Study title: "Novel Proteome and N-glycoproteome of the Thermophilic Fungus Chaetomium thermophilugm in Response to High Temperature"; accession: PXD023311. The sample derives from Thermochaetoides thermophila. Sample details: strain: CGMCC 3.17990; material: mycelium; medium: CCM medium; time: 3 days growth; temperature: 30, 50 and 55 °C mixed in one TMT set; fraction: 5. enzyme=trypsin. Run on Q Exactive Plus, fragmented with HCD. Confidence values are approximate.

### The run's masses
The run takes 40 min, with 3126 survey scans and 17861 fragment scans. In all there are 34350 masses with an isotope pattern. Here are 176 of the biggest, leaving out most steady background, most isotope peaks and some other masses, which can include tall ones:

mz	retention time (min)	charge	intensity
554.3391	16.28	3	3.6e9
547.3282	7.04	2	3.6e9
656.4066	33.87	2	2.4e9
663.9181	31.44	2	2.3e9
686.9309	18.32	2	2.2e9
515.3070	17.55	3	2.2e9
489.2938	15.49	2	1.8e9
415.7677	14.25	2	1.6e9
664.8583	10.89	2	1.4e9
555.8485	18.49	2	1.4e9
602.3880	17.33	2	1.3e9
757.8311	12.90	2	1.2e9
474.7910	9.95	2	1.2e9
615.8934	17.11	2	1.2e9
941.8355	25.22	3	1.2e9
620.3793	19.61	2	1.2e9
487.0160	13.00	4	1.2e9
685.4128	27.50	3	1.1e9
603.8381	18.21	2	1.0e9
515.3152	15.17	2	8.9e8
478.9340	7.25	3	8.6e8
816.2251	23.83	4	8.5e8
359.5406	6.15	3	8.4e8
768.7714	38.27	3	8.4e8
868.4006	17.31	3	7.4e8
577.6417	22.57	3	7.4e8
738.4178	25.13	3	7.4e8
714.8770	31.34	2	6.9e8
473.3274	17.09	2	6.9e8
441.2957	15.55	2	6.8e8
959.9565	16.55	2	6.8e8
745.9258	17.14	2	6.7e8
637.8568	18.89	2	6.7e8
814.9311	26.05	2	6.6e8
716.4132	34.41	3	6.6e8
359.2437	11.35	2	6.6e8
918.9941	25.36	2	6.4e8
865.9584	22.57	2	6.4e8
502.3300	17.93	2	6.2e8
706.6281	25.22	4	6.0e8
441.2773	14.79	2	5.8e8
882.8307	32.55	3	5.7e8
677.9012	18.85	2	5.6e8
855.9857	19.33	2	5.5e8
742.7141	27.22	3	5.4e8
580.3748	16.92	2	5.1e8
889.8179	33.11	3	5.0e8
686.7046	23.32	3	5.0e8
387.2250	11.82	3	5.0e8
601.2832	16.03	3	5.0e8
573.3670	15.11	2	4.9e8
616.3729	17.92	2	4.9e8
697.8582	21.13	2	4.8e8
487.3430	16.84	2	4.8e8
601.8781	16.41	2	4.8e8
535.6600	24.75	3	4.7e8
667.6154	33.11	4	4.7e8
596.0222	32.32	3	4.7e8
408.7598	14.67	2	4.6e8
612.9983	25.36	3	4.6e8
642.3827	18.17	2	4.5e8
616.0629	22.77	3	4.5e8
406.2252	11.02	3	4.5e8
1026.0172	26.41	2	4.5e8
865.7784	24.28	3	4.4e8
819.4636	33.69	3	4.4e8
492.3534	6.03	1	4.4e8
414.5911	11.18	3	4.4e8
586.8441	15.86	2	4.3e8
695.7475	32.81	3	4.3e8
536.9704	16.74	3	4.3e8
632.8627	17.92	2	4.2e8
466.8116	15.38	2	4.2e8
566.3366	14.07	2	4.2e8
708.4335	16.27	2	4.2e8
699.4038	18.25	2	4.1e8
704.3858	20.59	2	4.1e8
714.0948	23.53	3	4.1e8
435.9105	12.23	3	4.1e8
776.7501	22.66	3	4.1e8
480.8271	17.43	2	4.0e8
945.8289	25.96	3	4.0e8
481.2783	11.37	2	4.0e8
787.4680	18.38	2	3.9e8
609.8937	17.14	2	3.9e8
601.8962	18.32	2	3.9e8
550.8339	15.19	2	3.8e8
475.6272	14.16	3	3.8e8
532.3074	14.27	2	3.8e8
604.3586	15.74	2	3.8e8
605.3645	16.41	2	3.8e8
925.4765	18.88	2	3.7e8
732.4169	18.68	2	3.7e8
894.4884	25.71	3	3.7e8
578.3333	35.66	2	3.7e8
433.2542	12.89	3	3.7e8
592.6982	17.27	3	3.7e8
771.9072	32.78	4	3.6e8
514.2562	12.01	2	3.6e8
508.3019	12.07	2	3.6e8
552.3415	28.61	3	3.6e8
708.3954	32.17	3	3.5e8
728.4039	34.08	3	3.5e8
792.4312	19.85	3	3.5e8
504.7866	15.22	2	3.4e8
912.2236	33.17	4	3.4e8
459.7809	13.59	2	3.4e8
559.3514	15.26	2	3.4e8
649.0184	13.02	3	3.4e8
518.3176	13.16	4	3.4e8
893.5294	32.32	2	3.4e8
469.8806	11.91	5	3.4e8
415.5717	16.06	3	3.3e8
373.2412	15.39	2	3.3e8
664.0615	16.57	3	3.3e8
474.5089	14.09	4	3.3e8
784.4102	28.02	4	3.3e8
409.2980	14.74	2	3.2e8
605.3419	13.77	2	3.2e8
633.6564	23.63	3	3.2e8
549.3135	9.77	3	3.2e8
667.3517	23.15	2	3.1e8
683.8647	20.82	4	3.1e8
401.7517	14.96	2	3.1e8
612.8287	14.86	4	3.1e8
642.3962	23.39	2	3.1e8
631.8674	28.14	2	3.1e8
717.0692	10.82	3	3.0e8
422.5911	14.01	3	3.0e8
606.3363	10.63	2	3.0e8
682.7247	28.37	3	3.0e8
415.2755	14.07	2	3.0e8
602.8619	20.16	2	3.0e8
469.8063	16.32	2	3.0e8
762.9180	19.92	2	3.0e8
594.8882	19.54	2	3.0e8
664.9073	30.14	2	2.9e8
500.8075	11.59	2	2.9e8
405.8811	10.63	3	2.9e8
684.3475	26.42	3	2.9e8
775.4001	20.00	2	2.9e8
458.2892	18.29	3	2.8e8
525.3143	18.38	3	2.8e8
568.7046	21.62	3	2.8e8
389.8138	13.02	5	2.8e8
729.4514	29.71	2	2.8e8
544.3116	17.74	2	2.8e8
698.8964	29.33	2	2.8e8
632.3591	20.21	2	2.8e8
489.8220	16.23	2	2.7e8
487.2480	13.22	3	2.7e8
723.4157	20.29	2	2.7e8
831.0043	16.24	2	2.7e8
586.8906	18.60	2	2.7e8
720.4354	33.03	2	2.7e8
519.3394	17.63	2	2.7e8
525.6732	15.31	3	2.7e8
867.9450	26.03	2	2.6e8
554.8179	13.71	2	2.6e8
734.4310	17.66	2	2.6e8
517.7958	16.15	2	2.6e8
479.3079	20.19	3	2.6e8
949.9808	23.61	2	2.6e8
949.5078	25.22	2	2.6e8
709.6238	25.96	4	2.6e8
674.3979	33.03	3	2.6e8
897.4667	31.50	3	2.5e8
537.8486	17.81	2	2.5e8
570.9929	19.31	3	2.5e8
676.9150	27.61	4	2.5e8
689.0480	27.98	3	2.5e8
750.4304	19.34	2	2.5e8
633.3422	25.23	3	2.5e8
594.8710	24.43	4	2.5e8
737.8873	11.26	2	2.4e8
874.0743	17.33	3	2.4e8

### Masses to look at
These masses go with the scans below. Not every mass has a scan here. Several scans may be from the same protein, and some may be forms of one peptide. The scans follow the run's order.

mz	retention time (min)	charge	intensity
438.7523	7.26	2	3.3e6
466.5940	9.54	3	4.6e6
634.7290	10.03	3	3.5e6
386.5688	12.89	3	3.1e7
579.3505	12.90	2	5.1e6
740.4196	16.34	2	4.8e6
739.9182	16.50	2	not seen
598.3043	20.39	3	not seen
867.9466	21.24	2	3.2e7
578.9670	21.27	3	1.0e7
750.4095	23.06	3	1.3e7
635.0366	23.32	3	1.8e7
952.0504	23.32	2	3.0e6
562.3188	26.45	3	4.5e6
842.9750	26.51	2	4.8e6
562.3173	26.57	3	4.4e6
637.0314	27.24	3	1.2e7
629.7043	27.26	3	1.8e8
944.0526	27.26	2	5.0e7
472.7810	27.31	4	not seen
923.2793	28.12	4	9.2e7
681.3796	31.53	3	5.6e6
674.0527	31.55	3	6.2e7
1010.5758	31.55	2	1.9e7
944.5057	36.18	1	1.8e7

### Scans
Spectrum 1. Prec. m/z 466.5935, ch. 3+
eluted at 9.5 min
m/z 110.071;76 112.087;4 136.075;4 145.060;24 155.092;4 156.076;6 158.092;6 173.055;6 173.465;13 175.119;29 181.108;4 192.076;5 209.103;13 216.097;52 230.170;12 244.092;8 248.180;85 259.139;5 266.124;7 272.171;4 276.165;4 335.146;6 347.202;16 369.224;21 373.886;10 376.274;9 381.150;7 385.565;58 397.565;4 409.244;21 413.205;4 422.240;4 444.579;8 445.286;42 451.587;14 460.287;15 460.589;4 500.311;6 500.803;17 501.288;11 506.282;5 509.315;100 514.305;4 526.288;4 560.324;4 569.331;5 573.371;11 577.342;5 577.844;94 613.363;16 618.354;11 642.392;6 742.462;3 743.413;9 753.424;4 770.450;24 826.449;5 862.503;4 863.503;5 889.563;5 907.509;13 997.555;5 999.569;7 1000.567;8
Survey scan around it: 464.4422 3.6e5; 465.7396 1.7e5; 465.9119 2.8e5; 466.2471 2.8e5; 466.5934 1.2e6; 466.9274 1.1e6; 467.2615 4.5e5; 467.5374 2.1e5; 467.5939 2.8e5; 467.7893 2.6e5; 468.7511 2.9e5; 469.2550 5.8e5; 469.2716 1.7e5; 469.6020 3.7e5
Possible identities:
  [TMT6plex]-DAH[Carbamidomethyl]QSLLATR: 60%
  [TMT6plex]-D[Carbamidomethyl]AHQSLLATR: 15%
Positional isomers that this scan does not fully resolve.
From: Pyruvate carboxylase (CTHT_0073000, G0SHQ5, Chaetomium thermophilum), if the peptide is right
Fragment matches under the best match: [(175.119, "y1"), (276.165, "y2"), (347.202, "y3"), (460.287, "y4"), (573.371, "y5"), (413.205, "b5(2+)"), (526.288, "b7(2+)"), (158.092, "y1-NH3"), (259.139, "y2-NH3"), (642.392, "y6-H2O"), (770.450, "y7-H2O"), (460.589, "p-H2O(3+)"), (110.071, "Imm-H"), (112.087, "Imm-R-NH3"), (230.170, "intact tag")]

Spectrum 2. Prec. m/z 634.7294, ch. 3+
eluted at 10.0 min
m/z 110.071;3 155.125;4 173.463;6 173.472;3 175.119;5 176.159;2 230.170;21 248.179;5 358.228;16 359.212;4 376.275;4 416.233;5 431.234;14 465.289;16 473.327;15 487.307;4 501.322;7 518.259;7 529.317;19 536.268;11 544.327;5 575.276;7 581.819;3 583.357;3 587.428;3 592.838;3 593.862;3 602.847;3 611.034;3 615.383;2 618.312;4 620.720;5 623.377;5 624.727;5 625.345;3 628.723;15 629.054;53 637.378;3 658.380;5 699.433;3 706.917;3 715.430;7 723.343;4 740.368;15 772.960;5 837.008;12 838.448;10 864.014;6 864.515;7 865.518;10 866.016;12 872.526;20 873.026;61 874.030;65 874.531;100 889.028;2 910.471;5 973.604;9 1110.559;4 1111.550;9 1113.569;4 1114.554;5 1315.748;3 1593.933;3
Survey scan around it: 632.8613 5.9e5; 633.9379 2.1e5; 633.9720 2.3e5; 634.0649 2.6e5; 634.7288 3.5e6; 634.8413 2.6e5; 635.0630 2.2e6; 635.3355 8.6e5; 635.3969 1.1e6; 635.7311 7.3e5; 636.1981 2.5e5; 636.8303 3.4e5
Possible identities:
  [TMT6plex]-K[TMT6plex]ASVENVSRPK[TMT6plex]: 99%
From: Pyruvate carboxylase (CTHT_0073000, G0SHQ5, Chaetomium thermophilum)
Fragment matches: [(376.275, "y1"), (473.327, "y2"), (465.289, "y6(2+)"), (1315.748, "y10"), (658.380, "y10(2+)"), (587.428, "b1"), (973.604, "b5"), (487.307, "b5(2+)"), (544.327, "b6(2+)"), (593.862, "b7(2+)"), (637.378, "b8(2+)"), (715.430, "b9(2+)"), (699.433, "y4-NH3"), (706.917, "b9-NH3(2+)"), (628.723, "p-H2O(3+)"), (629.054, "p-NH3(3+)"), (230.170, "intact tag")]
Looks chimeric with: [TMT6plex]-EGIPPDQQR, 2+, precursor 634.84. Ions: y1 175.119, b2 416.233, y3 431.234, b3 529.317, y6 740.368, b6 838.448, y8 910.471

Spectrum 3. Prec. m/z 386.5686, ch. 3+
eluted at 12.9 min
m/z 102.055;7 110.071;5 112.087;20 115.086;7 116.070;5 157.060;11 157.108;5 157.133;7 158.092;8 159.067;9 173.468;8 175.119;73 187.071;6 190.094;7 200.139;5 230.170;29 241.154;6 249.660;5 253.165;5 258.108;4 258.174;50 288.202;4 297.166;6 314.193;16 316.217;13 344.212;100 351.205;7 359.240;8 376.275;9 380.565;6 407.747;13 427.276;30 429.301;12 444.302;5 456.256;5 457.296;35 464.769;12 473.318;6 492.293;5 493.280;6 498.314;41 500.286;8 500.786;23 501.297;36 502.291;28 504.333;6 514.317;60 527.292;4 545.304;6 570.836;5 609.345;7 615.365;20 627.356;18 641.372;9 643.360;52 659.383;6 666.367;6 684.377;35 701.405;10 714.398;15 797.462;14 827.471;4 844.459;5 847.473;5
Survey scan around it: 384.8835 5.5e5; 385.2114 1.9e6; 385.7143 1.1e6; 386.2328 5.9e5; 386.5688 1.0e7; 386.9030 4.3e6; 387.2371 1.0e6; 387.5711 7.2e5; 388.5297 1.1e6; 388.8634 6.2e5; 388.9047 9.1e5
Possible identities:
  [TMT6plex]-NLGEALRR: 99%
From: pyridoxal 5'-phosphate synthase (glutamine hydrolyzing) (CTHT_0037170, G0S7V9, Chaetomium thermophilum)
Fragment matches: [(175.119, "y1"), (444.302, "y3"), (258.174, "y4(2+)"), (701.405, "y6"), (351.205, "y6(2+)"), (407.747, "y7(2+)"), (344.212, "b1"), (457.296, "b2"), (514.317, "b3"), (643.360, "b4"), (714.398, "b5"), (492.293, "b7(2+)"), (157.108, "y1-H2O"), (158.092, "y1-NH3"), (314.193, "y2-NH3"), (427.276, "y3-NH3"), (498.314, "y4-NH3"), (249.660, "y4-NH3(2+)"), (627.356, "y5-NH3"), (684.377, "y6-NH3"), (797.462, "y7-NH3"), (316.217, "a1"), (429.301, "a2"), (615.365, "a4"), (380.565, "p-H2O(3+)"), (187.071, "internal-GE"), (258.108, "internal-GEA"), (102.055, "Imm-E"), (112.087, "Imm-R-NH3"), (230.170, "intact tag")]

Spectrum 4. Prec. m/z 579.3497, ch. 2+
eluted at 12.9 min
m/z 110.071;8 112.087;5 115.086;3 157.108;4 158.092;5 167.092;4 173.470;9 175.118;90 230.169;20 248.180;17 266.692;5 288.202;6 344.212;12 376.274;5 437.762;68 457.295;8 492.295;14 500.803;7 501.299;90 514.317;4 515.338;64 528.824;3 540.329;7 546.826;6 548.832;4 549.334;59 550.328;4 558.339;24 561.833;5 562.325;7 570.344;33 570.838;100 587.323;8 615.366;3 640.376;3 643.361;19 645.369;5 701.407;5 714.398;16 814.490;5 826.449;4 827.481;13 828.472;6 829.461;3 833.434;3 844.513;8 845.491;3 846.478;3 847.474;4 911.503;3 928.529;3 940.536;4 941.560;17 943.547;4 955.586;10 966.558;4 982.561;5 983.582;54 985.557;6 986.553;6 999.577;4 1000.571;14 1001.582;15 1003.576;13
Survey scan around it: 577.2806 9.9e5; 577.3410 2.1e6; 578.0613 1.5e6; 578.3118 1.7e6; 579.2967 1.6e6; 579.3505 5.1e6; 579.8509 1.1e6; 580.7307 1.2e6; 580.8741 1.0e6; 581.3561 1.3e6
Same neutral mass as scan 3, in a different charge state and at about the same time. Recurring here: scan 3's b1, b2, b3, b4, b5, b7(2+), y1 and y6.
Possible identities:
  [TMT6plex]-NLGEALRR: 99%
From: pyridoxal 5'-phosphate synthase (glutamine hydrolyzing) (CTHT_0037170, G0S7V9, Chaetomium thermophilum)
Fragment matches: [(175.118, "y1"), (515.338, "y4"), (701.407, "y6"), (814.490, "y7"), (344.212, "b1"), (457.295, "b2"), (514.317, "b3"), (643.361, "b4"), (714.398, "b5"), (827.481, "b6"), (983.582, "b7"), (492.295, "b7(2+)"), (157.108, "y1-H2O"), (158.092, "y1-NH3"), (966.558, "b7-NH3"), (615.366, "a4"), (955.586, "a7"), (570.344, "p-H2O(2+)"), (570.838, "p-NH3(2+)"), (112.087, "Imm-R-NH3"), (230.169, "intact tag")]

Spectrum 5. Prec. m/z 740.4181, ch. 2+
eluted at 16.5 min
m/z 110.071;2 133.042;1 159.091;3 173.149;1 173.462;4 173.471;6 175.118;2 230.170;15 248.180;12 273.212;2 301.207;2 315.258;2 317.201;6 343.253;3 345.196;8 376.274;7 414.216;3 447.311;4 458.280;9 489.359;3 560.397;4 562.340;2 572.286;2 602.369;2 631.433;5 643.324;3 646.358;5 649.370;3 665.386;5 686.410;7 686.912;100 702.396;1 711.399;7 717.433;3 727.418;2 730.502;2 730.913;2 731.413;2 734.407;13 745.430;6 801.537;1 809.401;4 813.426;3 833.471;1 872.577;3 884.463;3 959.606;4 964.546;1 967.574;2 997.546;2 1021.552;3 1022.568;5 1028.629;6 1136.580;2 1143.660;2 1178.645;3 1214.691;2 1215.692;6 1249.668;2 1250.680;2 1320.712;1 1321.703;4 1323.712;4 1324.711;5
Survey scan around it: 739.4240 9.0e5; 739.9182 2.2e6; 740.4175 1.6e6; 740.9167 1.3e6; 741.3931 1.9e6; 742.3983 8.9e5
Possible identities:
  [TMT6plex]-IDTSVPC[Carbamidomethyl]TK[TMT6plex] at M+1: 98%
From: Pyruvate carboxylase (CTHT_0073000, G0SHQ5, Chaetomium thermophilum)
Fragment matches: [(376.274, "y1"), (734.407, "y4"), (833.471, "y5"), (1021.552, "y7"), (1136.580, "y8"), (343.253, "b1"), (458.280, "b2"), (646.358, "b4"), (745.430, "b5"), (727.418, "b5-H2O"), (315.258, "a1"), (717.433, "a5"), (730.913, "p-H2O(2+)"), (133.042, "Imm-C(cam)"), (230.170, "intact tag"), (731.413, "p-H2O(2+) M+1")]

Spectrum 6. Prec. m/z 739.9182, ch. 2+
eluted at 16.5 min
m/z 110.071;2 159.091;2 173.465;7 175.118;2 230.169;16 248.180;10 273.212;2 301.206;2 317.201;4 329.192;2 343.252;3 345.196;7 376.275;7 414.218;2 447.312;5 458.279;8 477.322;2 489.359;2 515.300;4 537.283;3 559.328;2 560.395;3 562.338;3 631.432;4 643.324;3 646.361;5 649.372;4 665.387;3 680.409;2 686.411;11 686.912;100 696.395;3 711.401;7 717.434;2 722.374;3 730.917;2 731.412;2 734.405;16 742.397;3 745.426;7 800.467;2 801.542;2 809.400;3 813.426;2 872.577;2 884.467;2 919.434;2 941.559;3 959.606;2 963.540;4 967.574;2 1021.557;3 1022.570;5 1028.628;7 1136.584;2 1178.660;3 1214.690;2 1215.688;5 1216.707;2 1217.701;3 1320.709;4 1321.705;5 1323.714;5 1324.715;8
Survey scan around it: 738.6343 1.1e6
Possible identities:
  [TMT6plex]-IDTSVPC[Carbamidomethyl]TK[TMT6plex]: 99%
From: Pyruvate carboxylase (CTHT_0073000, G0SHQ5, Chaetomium thermophilum)
Fragment matches: [(376.275, "y1"), (477.322, "y2"), (734.405, "y4"), (1021.557, "y7"), (1136.584, "y8"), (343.252, "b1"), (458.279, "b2"), (559.328, "b3"), (646.361, "b4"), (745.426, "b5"), (717.434, "a5"), (730.917, "p-H2O(2+)"), (731.412, "p-NH3(2+)"), (230.169, "intact tag")]

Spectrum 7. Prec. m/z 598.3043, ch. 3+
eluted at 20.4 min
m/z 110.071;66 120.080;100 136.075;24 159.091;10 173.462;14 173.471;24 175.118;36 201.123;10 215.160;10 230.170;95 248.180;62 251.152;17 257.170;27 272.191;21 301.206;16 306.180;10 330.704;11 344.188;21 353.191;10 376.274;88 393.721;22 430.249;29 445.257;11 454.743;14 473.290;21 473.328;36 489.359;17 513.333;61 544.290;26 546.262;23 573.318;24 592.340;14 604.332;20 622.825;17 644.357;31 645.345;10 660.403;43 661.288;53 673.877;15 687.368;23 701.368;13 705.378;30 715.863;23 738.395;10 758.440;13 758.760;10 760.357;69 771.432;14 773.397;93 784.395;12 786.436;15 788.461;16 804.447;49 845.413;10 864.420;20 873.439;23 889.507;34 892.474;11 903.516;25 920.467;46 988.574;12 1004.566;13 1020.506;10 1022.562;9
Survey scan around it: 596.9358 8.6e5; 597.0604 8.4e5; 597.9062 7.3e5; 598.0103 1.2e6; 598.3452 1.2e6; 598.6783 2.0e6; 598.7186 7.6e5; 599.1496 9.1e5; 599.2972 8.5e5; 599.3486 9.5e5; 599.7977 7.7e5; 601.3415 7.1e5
Possible identities:
  [TMT6plex]-NAGTAEFLVDQQN[Deamidated]R: 85%
  [TMT6plex]-NAGTAEFLVDQ[Deamidated]QNR: 10%
  [TMT6plex]-NAGTAEFLVDQQ[Deamidated]NR: 5%
Positional isomers that this scan does not fully resolve.
From: Pyruvate carboxylase (CTHT_0073000, G0SHQ5, Chaetomium thermophilum)
Fragment matches under the best match: [(175.118, "y1"), (546.262, "y4"), (661.288, "y5"), (760.357, "y6"), (873.439, "y7"), (1020.506, "y8"), (573.318, "b4"), (644.357, "b5"), (773.397, "b6"), (920.467, "b7"), (892.474, "a7"), (120.080, "Imm-F"), (230.170, "intact tag")]

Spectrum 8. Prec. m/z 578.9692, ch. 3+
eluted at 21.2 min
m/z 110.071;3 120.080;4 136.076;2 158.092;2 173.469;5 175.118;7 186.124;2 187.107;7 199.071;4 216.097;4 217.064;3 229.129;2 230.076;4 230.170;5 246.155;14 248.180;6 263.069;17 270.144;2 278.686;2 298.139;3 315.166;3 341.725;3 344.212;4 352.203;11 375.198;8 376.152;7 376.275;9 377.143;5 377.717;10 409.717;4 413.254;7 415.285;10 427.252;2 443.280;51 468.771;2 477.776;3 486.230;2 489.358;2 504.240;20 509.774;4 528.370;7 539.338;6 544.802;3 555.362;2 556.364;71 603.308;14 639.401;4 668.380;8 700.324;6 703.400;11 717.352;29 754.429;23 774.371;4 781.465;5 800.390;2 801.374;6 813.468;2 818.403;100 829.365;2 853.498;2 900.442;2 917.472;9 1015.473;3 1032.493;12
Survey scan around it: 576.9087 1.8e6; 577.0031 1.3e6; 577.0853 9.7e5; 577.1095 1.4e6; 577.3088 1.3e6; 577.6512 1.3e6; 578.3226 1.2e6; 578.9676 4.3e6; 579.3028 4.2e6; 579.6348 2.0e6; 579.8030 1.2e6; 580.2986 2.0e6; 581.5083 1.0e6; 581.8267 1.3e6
Possible identities:
  [TMT6plex]-GGVIM[Oxidation]DVTNVEEAR: 99%
From: pyridoxal 5'-phosphate synthase (glutamine hydrolyzing) (CTHT_0037170, G0S7V9, Chaetomium thermophilum)
Fragment matches: [(175.118, "y1"), (246.155, "y2"), (375.198, "y3"), (504.240, "y4"), (603.308, "y5"), (717.352, "y6"), (818.403, "y7"), (917.472, "y8"), (1032.493, "y9"), (344.212, "b2"), (443.280, "b3"), (556.364, "b4"), (703.400, "b5"), (158.092, "y1-NH3"), (229.129, "y2-NH3"), (486.230, "y4-H2O"), (700.324, "y6-NH3"), (800.390, "y7-H2O"), (801.374, "y7-NH3"), (900.442, "y8-NH3"), (1015.473, "y9-NH3"), (639.401, "b5-CH4SO"), (754.429, "b6-CH4SO"), (853.498, "b7-CH4SO"), (415.285, "a3"), (528.370, "a4"), (216.097, "internal-TN"), (263.069, "internal-M[Oxidation]D"), (315.166, "internal-VTN"), (376.152, "internal-IM[Oxidation]D"), (230.170, "intact tag")]

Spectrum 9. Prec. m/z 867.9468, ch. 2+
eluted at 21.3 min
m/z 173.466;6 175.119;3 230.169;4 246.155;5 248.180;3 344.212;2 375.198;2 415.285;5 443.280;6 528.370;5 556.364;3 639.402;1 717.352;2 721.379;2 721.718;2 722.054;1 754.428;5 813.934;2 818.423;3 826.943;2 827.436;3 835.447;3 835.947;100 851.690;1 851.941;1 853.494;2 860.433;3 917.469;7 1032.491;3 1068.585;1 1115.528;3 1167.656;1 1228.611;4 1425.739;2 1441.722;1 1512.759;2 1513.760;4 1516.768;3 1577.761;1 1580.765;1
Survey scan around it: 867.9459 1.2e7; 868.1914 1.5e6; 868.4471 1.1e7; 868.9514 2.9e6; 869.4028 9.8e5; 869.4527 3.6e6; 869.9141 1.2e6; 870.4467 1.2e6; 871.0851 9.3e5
The same neutral mass as scan 8, in a different charge state and at about the same time. The peaks in common include that scan's b3, b4, y1, y2, y3, y6, y8 and y9.
Possible identities:
  [TMT6plex]-GGVIM[Oxidation]DVTNVEEAR: 99%
From: pyridoxal 5'-phosphate synthase (glutamine hydrolyzing) (CTHT_0037170, G0S7V9, Chaetomium thermophilum)
Fragment matches: [(175.119, "y1"), (246.155, "y2"), (375.198, "y3"), (717.352, "y6"), (917.469, "y8"), (1032.491, "y9"), (344.212, "b2"), (443.280, "b3"), (556.364, "b4"), (818.423, "b6"), (1115.528, "y10-CH4SO"), (1228.611, "y11-CH4SO"), (639.402, "b5-CH4SO"), (754.428, "b6-CH4SO"), (853.494, "b7-CH4SO"), (1068.585, "b9-CH4SO"), (1167.656, "b10-CH4SO"), (1425.739, "b12-CH4SO"), (415.285, "a3"), (528.370, "a4"), (835.947, "p-CH4SO(2+)"), (230.169, "intact tag")]

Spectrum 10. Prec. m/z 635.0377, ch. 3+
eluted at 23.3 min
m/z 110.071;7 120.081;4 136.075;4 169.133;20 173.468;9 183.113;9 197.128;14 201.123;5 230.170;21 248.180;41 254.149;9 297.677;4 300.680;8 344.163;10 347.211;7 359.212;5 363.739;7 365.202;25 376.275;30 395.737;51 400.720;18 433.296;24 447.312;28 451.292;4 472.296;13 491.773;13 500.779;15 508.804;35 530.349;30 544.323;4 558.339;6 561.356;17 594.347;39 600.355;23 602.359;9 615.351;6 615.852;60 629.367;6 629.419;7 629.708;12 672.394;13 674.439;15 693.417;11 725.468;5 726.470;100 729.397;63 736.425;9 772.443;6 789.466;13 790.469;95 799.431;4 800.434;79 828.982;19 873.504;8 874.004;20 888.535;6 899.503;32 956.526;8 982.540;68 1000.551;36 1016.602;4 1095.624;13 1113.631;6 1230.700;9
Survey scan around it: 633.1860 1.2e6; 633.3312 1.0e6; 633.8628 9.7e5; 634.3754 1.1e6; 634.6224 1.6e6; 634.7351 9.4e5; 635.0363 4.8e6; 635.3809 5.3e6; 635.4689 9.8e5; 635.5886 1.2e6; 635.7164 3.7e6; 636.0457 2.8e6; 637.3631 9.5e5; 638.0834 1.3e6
Possible identities:
  [TMT6plex]-EIQEAVTIPVM[Oxidation]AK[TMT6plex]: 99%
From: pyridoxal 5'-phosphate synthase (glutamine hydrolyzing) (CTHT_0037170, G0S7V9, Chaetomium thermophilum)
Fragment matches: [(376.275, "y1"), (447.312, "y2"), (594.347, "y3"), (297.677, "y3(2+)"), (693.417, "y4"), (347.211, "y4(2+)"), (790.469, "y5"), (395.737, "y5(2+)"), (359.212, "b1"), (472.296, "b2"), (600.355, "b3"), (729.397, "b4"), (800.434, "b5"), (899.503, "b6"), (1000.551, "b7"), (1113.631, "b8"), (530.349, "y3-CH4SO"), (629.419, "y4-CH4SO"), (726.470, "y5-CH4SO"), (363.739, "y5-CH4SO(2+)"), (982.540, "b7-H2O"), (1095.624, "b8-H2O"), (772.443, "a5"), (629.367, "p-NH3(3+)"), (169.133, "internal-PV-CO"), (183.113, "internal-VT-H2O"), (197.128, "internal-PV"), (201.123, "internal-VT"), (344.163, "internal-PVM[Oxidation]"), (230.170, "intact tag")]

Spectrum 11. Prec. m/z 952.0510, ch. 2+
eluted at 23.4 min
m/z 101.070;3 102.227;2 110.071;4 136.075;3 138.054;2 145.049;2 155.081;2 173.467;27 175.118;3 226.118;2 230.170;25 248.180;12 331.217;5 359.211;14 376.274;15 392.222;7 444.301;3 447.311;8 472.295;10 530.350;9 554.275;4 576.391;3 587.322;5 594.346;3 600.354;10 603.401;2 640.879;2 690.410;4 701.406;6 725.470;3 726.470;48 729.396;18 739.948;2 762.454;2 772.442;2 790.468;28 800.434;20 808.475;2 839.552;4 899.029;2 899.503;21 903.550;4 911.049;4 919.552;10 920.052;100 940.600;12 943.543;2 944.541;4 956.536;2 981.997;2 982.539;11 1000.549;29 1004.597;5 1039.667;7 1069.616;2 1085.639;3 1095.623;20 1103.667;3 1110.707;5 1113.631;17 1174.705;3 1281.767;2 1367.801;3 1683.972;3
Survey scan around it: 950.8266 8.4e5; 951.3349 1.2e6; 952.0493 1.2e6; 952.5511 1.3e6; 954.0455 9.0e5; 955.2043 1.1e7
Same neutral mass as scan 10, at another charge and at about the same time. Shared peaks include that scan's b5, b6, b7, b8, y1, y2, y3 and y5.
Possible identities:
  [TMT6plex]-EIQEAVTIPVM[Oxidation]AK[TMT6plex]: 99%
From: pyridoxal 5'-phosphate synthase (glutamine hydrolyzing) (CTHT_0037170, G0S7V9, Chaetomium thermophilum)
Fragment matches: [(376.274, "y1"), (447.311, "y2"), (594.346, "y3"), (790.468, "y5"), (903.550, "y6"), (1004.597, "y7"), (1103.667, "y8"), (1174.705, "y9"), (359.211, "b1"), (472.295, "b2"), (600.354, "b3"), (729.396, "b4"), (800.434, "b5"), (899.503, "b6"), (1000.549, "b7"), (1113.631, "b8"), (530.350, "y3-CH4SO"), (726.470, "y5-CH4SO"), (839.552, "y6-CH4SO"), (940.600, "y7-CH4SO"), (1039.667, "y8-CH4SO"), (1110.707, "y9-CH4SO"), (1367.801, "y11-CH4SO"), (982.539, "b7-H2O"), (1095.623, "b8-H2O"), (331.217, "a1"), (444.301, "a2"), (701.406, "a4"), (772.442, "a5"), (1085.639, "a8"), (920.052, "p-CH4SO(2+)"), (943.543, "p-NH3(2+)"), (101.070, "Imm-Q"), (230.170, "intact tag")]

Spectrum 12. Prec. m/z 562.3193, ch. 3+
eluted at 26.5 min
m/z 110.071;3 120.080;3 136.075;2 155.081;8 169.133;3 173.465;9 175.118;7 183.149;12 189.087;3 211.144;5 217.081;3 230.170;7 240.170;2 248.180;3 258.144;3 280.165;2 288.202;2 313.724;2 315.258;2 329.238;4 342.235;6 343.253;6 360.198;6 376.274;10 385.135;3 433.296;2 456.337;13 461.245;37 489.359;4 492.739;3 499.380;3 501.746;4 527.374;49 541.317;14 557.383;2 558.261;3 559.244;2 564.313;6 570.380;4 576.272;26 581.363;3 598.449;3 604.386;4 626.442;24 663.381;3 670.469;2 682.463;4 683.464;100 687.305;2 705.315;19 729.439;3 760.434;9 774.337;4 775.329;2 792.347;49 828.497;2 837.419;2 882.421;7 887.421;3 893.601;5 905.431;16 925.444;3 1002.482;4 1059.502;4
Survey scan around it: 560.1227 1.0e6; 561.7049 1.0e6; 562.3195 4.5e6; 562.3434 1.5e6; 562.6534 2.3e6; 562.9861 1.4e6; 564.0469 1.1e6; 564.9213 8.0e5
Possible identities:
  [TMT6plex]-LLAVGPLSEN[Deamidated]TGQR: 99%
From: Pyruvate carboxylase (CTHT_0073000, G0SHQ5, Chaetomium thermophilum)
Fragment matches: [(175.118, "y1"), (360.198, "y3"), (461.245, "y4"), (576.272, "y5"), (705.315, "y6"), (792.347, "y7"), (905.431, "y8"), (1002.482, "y9"), (501.746, "y9(2+)"), (1059.502, "y10"), (343.253, "b1"), (456.337, "b2"), (527.374, "b3"), (626.442, "b4"), (683.464, "b5"), (893.601, "b7"), (558.261, "y5-H2O"), (559.244, "y5-NH3"), (687.305, "y6-H2O"), (774.337, "y7-H2O"), (887.421, "y8-H2O"), (492.739, "y9-H2O(2+)"), (315.258, "a1"), (499.380, "a3"), (598.449, "a4"), (155.081, "internal-GP"), (183.149, "internal-PL-CO"), (189.087, "internal-SE-CO"), (211.144, "internal-PL"), (217.081, "internal-SE"), (230.170, "intact tag")]

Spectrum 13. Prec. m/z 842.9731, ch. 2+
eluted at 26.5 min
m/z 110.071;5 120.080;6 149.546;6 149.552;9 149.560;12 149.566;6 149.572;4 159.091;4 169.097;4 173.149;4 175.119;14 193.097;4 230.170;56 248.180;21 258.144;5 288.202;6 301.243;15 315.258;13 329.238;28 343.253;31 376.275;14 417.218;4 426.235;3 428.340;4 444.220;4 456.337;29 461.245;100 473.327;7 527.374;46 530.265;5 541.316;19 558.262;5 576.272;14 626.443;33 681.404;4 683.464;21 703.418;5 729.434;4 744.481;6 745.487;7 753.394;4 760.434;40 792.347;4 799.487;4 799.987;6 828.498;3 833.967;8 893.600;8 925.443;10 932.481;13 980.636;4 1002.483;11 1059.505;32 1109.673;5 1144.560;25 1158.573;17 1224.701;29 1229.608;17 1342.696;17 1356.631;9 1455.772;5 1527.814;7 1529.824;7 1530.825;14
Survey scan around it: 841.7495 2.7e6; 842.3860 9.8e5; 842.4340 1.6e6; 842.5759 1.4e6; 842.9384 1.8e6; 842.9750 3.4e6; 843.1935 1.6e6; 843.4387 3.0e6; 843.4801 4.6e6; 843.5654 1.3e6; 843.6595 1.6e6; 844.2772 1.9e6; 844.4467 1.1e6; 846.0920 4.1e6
The same neutral mass as scan 12, at another charge and at about the same time. Shared peaks include scan 12's b5, b7, y1, y4, y5, y7, y9 and y10.
Possible identities:
  [TMT6plex]-LLAVGPLSEN[Deamidated]TGQR: 99%
From: Pyruvate carboxylase (CTHT_0073000, G0SHQ5, Chaetomium thermophilum)
Fragment matches: [(175.119, "y1"), (461.245, "y4"), (576.272, "y5"), (792.347, "y7"), (1002.483, "y9"), (1059.505, "y10"), (1158.573, "y11"), (1229.608, "y12"), (1342.696, "y13"), (343.253, "b1"), (456.337, "b2"), (527.374, "b3"), (626.443, "b4"), (683.464, "b5"), (893.600, "b7"), (980.636, "b8"), (1109.673, "b9"), (1224.701, "b10"), (444.220, "y4-NH3"), (558.262, "y5-H2O"), (315.258, "a1"), (428.340, "a2"), (833.967, "p-H2O(2+)"), (230.170, "intact tag")]

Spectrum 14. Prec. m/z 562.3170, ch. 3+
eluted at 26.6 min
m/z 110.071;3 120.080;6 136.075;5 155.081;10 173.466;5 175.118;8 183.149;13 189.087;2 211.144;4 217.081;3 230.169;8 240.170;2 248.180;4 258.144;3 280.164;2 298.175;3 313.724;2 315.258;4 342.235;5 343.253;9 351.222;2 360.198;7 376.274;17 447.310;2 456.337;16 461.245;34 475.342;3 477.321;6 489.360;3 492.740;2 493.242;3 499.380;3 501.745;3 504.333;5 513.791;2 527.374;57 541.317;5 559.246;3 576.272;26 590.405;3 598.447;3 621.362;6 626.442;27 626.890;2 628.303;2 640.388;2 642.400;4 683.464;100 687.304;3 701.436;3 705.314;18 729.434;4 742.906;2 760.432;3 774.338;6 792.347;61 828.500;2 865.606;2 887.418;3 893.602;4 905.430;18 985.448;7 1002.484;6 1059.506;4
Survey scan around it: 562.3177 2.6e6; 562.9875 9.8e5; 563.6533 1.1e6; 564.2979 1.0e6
The same neutral mass as scan 13, in a different charge state and at about the same time. Recurring here: scan 13's b5, b7, y1, y4, y5, y7, y9 and y10.
Possible identities:
  [TMT6plex]-LLAVGPLSEN[Deamidated]TGQR: 99%
From: Pyruvate carboxylase (CTHT_0073000, G0SHQ5, Chaetomium thermophilum)
Fragment matches: [(175.118, "y1"), (360.198, "y3"), (461.245, "y4"), (576.272, "y5"), (705.314, "y6"), (792.347, "y7"), (905.430, "y8"), (1002.484, "y9"), (501.745, "y9(2+)"), (1059.506, "y10"), (343.253, "b1"), (456.337, "b2"), (527.374, "b3"), (626.442, "b4"), (683.464, "b5"), (893.602, "b7"), (559.246, "y5-NH3"), (687.304, "y6-H2O"), (774.338, "y7-H2O"), (887.418, "y8-H2O"), (985.448, "y9-NH3"), (492.740, "y9-H2O(2+)"), (315.258, "a1"), (499.380, "a3"), (598.447, "a4"), (865.606, "a7"), (155.081, "internal-GP"), (183.149, "internal-PL-CO"), (189.087, "internal-SE-CO"), (211.144, "internal-PL"), (217.081, "internal-SE"), (280.164, "internal-PLS-H2O"), (298.175, "internal-PLS"), (230.169, "intact tag")]

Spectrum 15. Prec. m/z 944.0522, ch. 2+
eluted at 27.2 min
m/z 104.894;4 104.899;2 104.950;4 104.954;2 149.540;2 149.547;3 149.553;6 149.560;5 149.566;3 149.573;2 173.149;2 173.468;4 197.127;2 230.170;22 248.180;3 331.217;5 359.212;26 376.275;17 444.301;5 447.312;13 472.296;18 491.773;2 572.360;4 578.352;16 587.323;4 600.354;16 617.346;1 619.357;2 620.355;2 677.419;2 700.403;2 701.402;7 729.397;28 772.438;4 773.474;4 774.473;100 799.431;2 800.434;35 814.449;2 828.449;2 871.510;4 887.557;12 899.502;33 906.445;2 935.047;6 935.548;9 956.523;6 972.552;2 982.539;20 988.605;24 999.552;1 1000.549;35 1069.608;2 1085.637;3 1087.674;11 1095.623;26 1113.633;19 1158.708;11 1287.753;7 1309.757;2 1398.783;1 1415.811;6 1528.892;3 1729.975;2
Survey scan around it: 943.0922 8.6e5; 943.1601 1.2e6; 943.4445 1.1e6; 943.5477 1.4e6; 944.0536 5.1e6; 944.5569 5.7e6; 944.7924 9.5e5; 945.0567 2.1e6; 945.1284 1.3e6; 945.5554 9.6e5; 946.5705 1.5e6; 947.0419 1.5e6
Compared with scan 11, this peptide measures about 16.00 Da lighter. Recurring here: that scan's b3, b4, b5, b6, b7, b8, y1 and y2. Shifted by that mass: that scan's y3 to 578.352, y5 to 774.473, y6 to 887.557, y7 to 988.605, y8 to 1087.674.
Possible identities:
  [TMT6plex]-EIQEAVTIPVMAK[TMT6plex]: 99%
From: pyridoxal 5'-phosphate synthase (glutamine hydrolyzing) (CTHT_0037170, G0S7V9, Chaetomium thermophilum)
Fragment matches: [(376.275, "y1"), (447.312, "y2"), (578.352, "y3"), (677.419, "y4"), (774.473, "y5"), (887.557, "y6"), (988.605, "y7"), (1087.674, "y8"), (1158.708, "y9"), (1287.753, "y10"), (1415.811, "y11"), (1528.892, "y12"), (359.212, "b1"), (472.296, "b2"), (600.354, "b3"), (729.397, "b4"), (800.434, "b5"), (899.502, "b6"), (1000.549, "b7"), (1113.633, "b8"), (1309.757, "b10"), (1398.783, "y11-NH3"), (982.539, "b7-H2O"), (1095.623, "b8-H2O"), (331.217, "a1"), (444.301, "a2"), (572.360, "a3"), (701.402, "a4"), (772.438, "a5"), (871.510, "a6"), (972.552, "a7"), (1085.637, "a8"), (935.047, "p-H2O(2+)"), (935.548, "p-NH3(2+)"), (197.127, "internal-PV"), (230.170, "intact tag")]

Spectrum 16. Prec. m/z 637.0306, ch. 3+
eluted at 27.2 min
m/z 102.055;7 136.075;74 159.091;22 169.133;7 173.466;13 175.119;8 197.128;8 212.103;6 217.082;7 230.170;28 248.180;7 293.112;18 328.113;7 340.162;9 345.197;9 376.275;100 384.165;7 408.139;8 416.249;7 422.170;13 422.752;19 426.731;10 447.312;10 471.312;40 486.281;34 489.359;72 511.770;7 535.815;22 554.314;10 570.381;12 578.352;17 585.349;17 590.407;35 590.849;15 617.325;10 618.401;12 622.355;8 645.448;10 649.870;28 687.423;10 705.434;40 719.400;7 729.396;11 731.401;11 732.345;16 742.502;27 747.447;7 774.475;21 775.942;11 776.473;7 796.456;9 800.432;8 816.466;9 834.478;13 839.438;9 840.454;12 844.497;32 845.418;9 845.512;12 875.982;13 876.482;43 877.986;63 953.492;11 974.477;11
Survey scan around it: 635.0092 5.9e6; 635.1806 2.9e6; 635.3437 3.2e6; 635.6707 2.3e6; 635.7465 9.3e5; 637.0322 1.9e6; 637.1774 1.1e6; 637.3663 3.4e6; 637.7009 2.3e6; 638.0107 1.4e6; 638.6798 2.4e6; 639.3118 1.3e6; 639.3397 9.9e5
Possible identities: none found

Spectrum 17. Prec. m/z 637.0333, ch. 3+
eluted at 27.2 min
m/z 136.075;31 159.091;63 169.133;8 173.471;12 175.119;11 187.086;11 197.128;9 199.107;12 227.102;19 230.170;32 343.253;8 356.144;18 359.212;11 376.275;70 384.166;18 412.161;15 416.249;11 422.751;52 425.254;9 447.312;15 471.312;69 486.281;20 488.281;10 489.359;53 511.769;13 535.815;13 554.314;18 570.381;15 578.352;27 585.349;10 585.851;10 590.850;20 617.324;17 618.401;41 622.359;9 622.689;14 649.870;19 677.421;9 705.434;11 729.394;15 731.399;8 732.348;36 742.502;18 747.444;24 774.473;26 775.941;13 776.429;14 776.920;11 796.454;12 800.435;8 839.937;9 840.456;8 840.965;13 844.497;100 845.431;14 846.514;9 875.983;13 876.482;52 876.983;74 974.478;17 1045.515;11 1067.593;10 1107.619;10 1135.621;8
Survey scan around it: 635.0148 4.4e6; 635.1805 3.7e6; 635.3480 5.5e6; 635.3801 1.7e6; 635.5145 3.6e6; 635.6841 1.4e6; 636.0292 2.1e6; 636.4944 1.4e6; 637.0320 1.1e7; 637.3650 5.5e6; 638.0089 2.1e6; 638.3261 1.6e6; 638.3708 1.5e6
Possible identities: none found

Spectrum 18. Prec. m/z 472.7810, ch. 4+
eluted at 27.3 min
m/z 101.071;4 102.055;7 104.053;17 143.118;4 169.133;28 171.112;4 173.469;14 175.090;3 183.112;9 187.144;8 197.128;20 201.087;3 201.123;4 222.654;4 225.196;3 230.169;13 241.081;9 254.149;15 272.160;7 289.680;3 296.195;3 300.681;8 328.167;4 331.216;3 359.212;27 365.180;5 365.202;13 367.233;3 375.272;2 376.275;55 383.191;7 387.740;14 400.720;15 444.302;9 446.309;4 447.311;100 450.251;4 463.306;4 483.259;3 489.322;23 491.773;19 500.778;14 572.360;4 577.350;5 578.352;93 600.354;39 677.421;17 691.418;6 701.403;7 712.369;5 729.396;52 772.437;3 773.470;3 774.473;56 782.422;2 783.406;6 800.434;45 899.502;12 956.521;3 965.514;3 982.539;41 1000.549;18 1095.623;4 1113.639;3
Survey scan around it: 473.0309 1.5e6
Possible identities:
  [TMT6plex]-EIQEAVTIPVMAK[TMT6plex] at M+1: 99%
From: pyridoxal 5'-phosphate synthase (glutamine hydrolyzing) (CTHT_0037170, G0S7V9, Chaetomium thermophilum)
Fragment matches: [(376.275, "y1"), (447.311, "y2"), (578.352, "y3"), (289.680, "y3(2+)"), (677.421, "y4"), (774.473, "y5"), (387.740, "y5(2+)"), (359.212, "b1"), (600.354, "b3"), (729.396, "b4"), (800.434, "b5"), (899.502, "b6"), (1000.549, "b7"), (1113.639, "b8"), (712.369, "b4-NH3"), (782.422, "b5-H2O"), (783.406, "b5-NH3"), (982.539, "b7-H2O"), (1095.623, "b8-H2O"), (331.216, "a1"), (444.302, "a2"), (572.360, "a3"), (701.403, "a4"), (772.437, "a5"), (143.118, "internal-AV-CO"), (169.133, "internal-PV-CO"), (171.112, "internal-AV"), (183.112, "internal-VT-H2O"), (197.128, "internal-PV"), (201.087, "internal-EA"), (201.123, "internal-VT"), (254.149, "internal-AVT-H2O"), (272.160, "internal-AVT"), (328.167, "internal-PVM"), (101.071, "Imm-Q"), (102.055, "Imm-E"), (104.053, "Imm-M"), (230.169, "intact tag")]

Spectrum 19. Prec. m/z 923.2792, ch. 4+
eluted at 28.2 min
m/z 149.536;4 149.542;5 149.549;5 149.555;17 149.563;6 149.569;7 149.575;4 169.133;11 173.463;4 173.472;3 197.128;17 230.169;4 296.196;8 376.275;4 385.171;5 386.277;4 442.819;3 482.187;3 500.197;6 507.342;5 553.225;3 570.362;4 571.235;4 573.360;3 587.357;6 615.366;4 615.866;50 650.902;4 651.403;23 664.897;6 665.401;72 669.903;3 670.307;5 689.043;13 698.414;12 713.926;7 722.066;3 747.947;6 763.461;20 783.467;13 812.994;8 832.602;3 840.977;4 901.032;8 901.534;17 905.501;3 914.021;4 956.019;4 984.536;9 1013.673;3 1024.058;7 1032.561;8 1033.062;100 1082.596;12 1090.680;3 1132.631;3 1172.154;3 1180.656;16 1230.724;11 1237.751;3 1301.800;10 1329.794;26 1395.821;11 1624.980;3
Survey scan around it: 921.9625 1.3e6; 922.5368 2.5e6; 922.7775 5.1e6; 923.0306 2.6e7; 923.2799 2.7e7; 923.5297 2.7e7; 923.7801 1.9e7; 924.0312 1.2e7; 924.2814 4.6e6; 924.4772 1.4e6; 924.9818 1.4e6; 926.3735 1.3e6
Possible identities:
  [TMT6plex]-K[TMT6plex]LAIEC[Carbamidomethyl]GVPVVPGTEDAVGTFEEVK[TMT6plex]K[TMT6plex] at M+1: 99%
From: Pyruvate carboxylase (CTHT_0073000, G0SHQ5, Chaetomium thermophilum)
Fragment matches: [(376.275, "y1"), (832.602, "y3"), (1090.680, "y5"), (1237.751, "y6"), (669.903, "y7(2+)"), (1395.821, "y8"), (698.414, "y8(2+)"), (747.947, "y9(2+)"), (783.467, "y10(2+)"), (840.977, "y11(2+)"), (905.501, "y12(2+)"), (956.019, "y13(2+)"), (984.536, "y14(2+)"), (1033.062, "y15(2+)"), (689.043, "y15(3+)"), (1082.596, "y16(2+)"), (722.066, "y16(3+)"), (1180.656, "y18(2+)"), (386.277, "b3(2+)"), (442.819, "b4(2+)"), (1013.673, "b5"), (507.342, "b5(2+)"), (587.357, "b6(2+)"), (1230.724, "b7"), (615.866, "b7(2+)"), (1329.794, "b8"), (665.401, "b8(2+)"), (713.926, "b9(2+)"), (763.461, "b10(2+)"), (1624.980, "b11"), (812.994, "b11(2+)"), (1024.058, "y15-H2O(2+)"), (1301.800, "a8"), (169.133, "internal-VP-CO"), (197.128, "internal-VP"), (296.196, "internal-VPV"), (385.171, "internal-PGTE"), (500.197, "internal-PGTED"), (571.235, "internal-PGTEDA"), (230.169, "intact tag")]

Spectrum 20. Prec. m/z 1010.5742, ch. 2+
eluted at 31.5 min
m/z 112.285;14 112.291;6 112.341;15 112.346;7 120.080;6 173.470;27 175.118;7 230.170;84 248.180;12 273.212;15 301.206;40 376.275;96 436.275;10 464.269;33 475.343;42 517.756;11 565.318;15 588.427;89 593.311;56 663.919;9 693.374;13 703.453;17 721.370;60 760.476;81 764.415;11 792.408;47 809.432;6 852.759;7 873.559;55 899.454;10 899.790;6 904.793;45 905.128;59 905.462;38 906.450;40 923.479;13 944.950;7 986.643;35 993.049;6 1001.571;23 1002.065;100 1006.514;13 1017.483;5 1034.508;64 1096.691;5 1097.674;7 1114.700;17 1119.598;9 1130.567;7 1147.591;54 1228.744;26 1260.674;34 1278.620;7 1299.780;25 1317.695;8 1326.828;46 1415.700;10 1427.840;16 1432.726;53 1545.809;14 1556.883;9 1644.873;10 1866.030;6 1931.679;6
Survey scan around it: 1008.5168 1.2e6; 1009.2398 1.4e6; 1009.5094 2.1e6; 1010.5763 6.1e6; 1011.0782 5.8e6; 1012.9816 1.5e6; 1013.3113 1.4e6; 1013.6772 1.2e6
Possible identities:
  [TMT6plex]-AYEQANQLLGDIVK[TMT6plex]: 99%
From: Pyruvate carboxylase (CTHT_0073000, G0SHQ5, Chaetomium thermophilum)
Fragment matches: [(376.275, "y1"), (475.343, "y2"), (588.427, "y3"), (703.453, "y4"), (760.476, "y5"), (873.559, "y6"), (986.643, "y7"), (1114.700, "y8"), (1228.744, "y9"), (1299.780, "y10"), (1427.840, "y11"), (1556.883, "y12"), (301.206, "b1"), (464.269, "b2"), (593.311, "b3"), (721.370, "b4"), (792.408, "b5"), (906.450, "b6"), (1034.508, "b7"), (1147.591, "b8"), (1260.674, "b9"), (1317.695, "b10"), (1432.726, "b11"), (1545.809, "b12"), (1644.873, "b13"), (1096.691, "y8-H2O"), (1097.674, "y8-NH3"), (1017.483, "b7-NH3"), (1130.567, "b8-NH3"), (1415.700, "b11-NH3"), (273.212, "a1"), (436.275, "a2"), (565.318, "a3"), (693.374, "a4"), (764.415, "a5"), (1006.514, "a7"), (1119.598, "a8"), (1001.571, "p-H2O(2+)"), (1002.065, "p-NH3(2+)"), (230.170, "intact tag")]

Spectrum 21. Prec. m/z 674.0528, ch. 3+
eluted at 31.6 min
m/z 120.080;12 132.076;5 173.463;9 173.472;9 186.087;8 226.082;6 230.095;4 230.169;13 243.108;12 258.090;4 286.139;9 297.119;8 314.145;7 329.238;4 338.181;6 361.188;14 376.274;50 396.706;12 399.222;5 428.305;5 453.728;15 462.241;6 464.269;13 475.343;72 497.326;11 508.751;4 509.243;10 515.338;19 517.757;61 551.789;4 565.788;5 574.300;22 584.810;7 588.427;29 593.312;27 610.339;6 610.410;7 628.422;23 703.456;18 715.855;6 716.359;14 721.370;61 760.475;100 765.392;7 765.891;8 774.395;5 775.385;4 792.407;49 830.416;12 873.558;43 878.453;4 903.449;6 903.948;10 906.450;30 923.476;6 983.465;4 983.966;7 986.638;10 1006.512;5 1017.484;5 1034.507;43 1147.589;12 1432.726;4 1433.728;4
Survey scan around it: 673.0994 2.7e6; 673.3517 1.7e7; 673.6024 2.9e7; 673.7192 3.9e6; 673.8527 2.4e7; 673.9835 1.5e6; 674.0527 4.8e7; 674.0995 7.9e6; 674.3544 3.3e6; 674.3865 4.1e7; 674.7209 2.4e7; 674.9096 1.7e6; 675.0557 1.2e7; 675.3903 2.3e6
The same neutral mass as scan 20, in a different charge state and at about the same time. Recurring here: scan 20's b11, y1, y2, y3, y4, y5, y6 and y7.
Possible identities:
  [TMT6plex]-AYEQANQLLGDIVK[TMT6plex]: 99%
From: Pyruvate carboxylase (CTHT_0073000, G0SHQ5, Chaetomium thermophilum)
Fragment matches: [(376.274, "y1"), (475.343, "y2"), (588.427, "y3"), (703.456, "y4"), (760.475, "y5"), (873.558, "y6"), (986.638, "y7"), (464.269, "b2"), (593.312, "b3"), (721.370, "b4"), (792.407, "b5"), (906.450, "b6"), (1034.507, "b7"), (1147.589, "b8"), (1432.726, "b11"), (774.395, "b5-H2O"), (775.385, "b5-NH3"), (1017.484, "b7-NH3"), (878.453, "a6"), (1006.512, "a7"), (186.087, "internal-AN"), (243.108, "internal-NQ"), (286.139, "internal-LGD"), (314.145, "internal-QAN"), (399.222, "internal-LLGD"), (230.169, "intact tag"), (1433.728, "b11 M+1")]

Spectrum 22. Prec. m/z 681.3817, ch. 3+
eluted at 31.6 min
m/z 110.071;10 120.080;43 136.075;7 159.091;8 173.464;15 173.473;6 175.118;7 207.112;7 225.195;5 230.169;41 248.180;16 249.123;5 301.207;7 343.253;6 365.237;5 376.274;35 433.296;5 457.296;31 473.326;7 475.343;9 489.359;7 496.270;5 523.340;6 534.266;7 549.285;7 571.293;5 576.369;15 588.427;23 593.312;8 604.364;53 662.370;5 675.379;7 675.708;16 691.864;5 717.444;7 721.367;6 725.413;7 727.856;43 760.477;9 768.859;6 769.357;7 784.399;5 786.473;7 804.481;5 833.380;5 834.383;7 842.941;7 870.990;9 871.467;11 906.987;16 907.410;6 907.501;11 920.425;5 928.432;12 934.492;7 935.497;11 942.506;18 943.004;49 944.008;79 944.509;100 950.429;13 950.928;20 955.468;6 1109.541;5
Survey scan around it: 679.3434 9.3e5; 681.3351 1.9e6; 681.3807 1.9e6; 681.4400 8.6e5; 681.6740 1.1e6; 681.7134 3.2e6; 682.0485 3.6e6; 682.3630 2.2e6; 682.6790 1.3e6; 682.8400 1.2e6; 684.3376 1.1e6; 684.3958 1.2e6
Possible identities: unassigned

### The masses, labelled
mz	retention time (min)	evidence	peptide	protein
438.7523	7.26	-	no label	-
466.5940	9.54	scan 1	[TMT6plex]-DAH[Carbamidomethyl]QSLLATR (uncertain)	Pyruvate carboxylase (G0SHQ5), if the peptide is right
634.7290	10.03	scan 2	[TMT6plex]-K[TMT6plex]ASVENVSRPK[TMT6plex]	Pyruvate carboxylase (G0SHQ5)
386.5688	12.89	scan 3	[TMT6plex]-NLGEALRR	pyridoxal 5'-phosphate synthase (glutamine hydrolyzing) (G0S7V9)
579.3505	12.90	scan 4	[TMT6plex]-NLGEALRR	pyridoxal 5'-phosphate synthase (glutamine hydrolyzing) (G0S7V9)
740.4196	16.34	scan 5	[TMT6plex]-IDTSVPC[Carbamidomethyl]TK[TMT6plex] at M+1	Pyruvate carboxylase (G0SHQ5)
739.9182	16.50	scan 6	[TMT6plex]-IDTSVPC[Carbamidomethyl]TK[TMT6plex]	Pyruvate carboxylase (G0SHQ5)
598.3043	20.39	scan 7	[TMT6plex]-NAGTAEFLVDQQN[Deamidated]R (site uncertain)	Pyruvate carboxylase (G0SHQ5)
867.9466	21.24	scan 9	[TMT6plex]-GGVIM[Oxidation]DVTNVEEAR	pyridoxal 5'-phosphate synthase (glutamine hydrolyzing) (G0S7V9)
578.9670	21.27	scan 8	[TMT6plex]-GGVIM[Oxidation]DVTNVEEAR	pyridoxal 5'-phosphate synthase (glutamine hydrolyzing) (G0S7V9)
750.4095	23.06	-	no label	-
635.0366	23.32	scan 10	[TMT6plex]-EIQEAVTIPVM[Oxidation]AK[TMT6plex]	pyridoxal 5'-phosphate synthase (glutamine hydrolyzing) (G0S7V9)
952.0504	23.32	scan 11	[TMT6plex]-EIQEAVTIPVM[Oxidation]AK[TMT6plex]	pyridoxal 5'-phosphate synthase (glutamine hydrolyzing) (G0S7V9)
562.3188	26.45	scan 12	[TMT6plex]-LLAVGPLSEN[Deamidated]TGQR	Pyruvate carboxylase (G0SHQ5)
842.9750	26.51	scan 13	[TMT6plex]-LLAVGPLSEN[Deamidated]TGQR	Pyruvate carboxylase (G0SHQ5)
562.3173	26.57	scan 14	[TMT6plex]-LLAVGPLSEN[Deamidated]TGQR	Pyruvate carboxylase (G0SHQ5)
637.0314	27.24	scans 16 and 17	no label	-
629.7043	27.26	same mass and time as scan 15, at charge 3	[TMT6plex]-EIQEAVTIPVMAK[TMT6plex]	pyridoxal 5'-phosphate synthase (glutamine hydrolyzing) (G0S7V9)
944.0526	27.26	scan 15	[TMT6plex]-EIQEAVTIPVMAK[TMT6plex]	pyridoxal 5'-phosphate synthase (glutamine hydrolyzing) (G0S7V9)
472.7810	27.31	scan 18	[TMT6plex]-EIQEAVTIPVMAK[TMT6plex] at M+1	pyridoxal 5'-phosphate synthase (glutamine hydrolyzing) (G0S7V9)
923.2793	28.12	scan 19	[TMT6plex]-K[TMT6plex]LAIEC[Carbamidomethyl]GVPVVPGTEDAVGTFEEVK[TMT6plex]K[TMT6plex] at M+1	Pyruvate carboxylase (G0SHQ5)
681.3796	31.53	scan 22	no label	-
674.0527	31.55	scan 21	[TMT6plex]-AYEQANQLLGDIVK[TMT6plex]	Pyruvate carboxylase (G0SHQ5)
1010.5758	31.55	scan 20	[TMT6plex]-AYEQANQLLGDIVK[TMT6plex]	Pyruvate carboxylase (G0SHQ5)
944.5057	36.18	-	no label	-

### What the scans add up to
- Scans 2, 5, 6, 7, 12, 13, 14, 19, 20 and 21: 6 peptides of Pyruvate carboxylase (CTHT_0073000, G0SHQ5, Chaetomium thermophilum). These scans cover residues 160-185, 309-322, 543-551, 902-915, 1070-1083 and 1102-1112 of its 1192 residues. Scan 1 may belong here too.
- Scans 3, 4, 8, 9, 10, 11, 15 and 18: 3 peptides of pyridoxal 5'-phosphate synthase (glutamine hydrolyzing) (CTHT_0037170, G0S7V9, Chaetomium thermophilum). These scans cover residues 29-42, 79-91 and 141-148 of its 312 residues.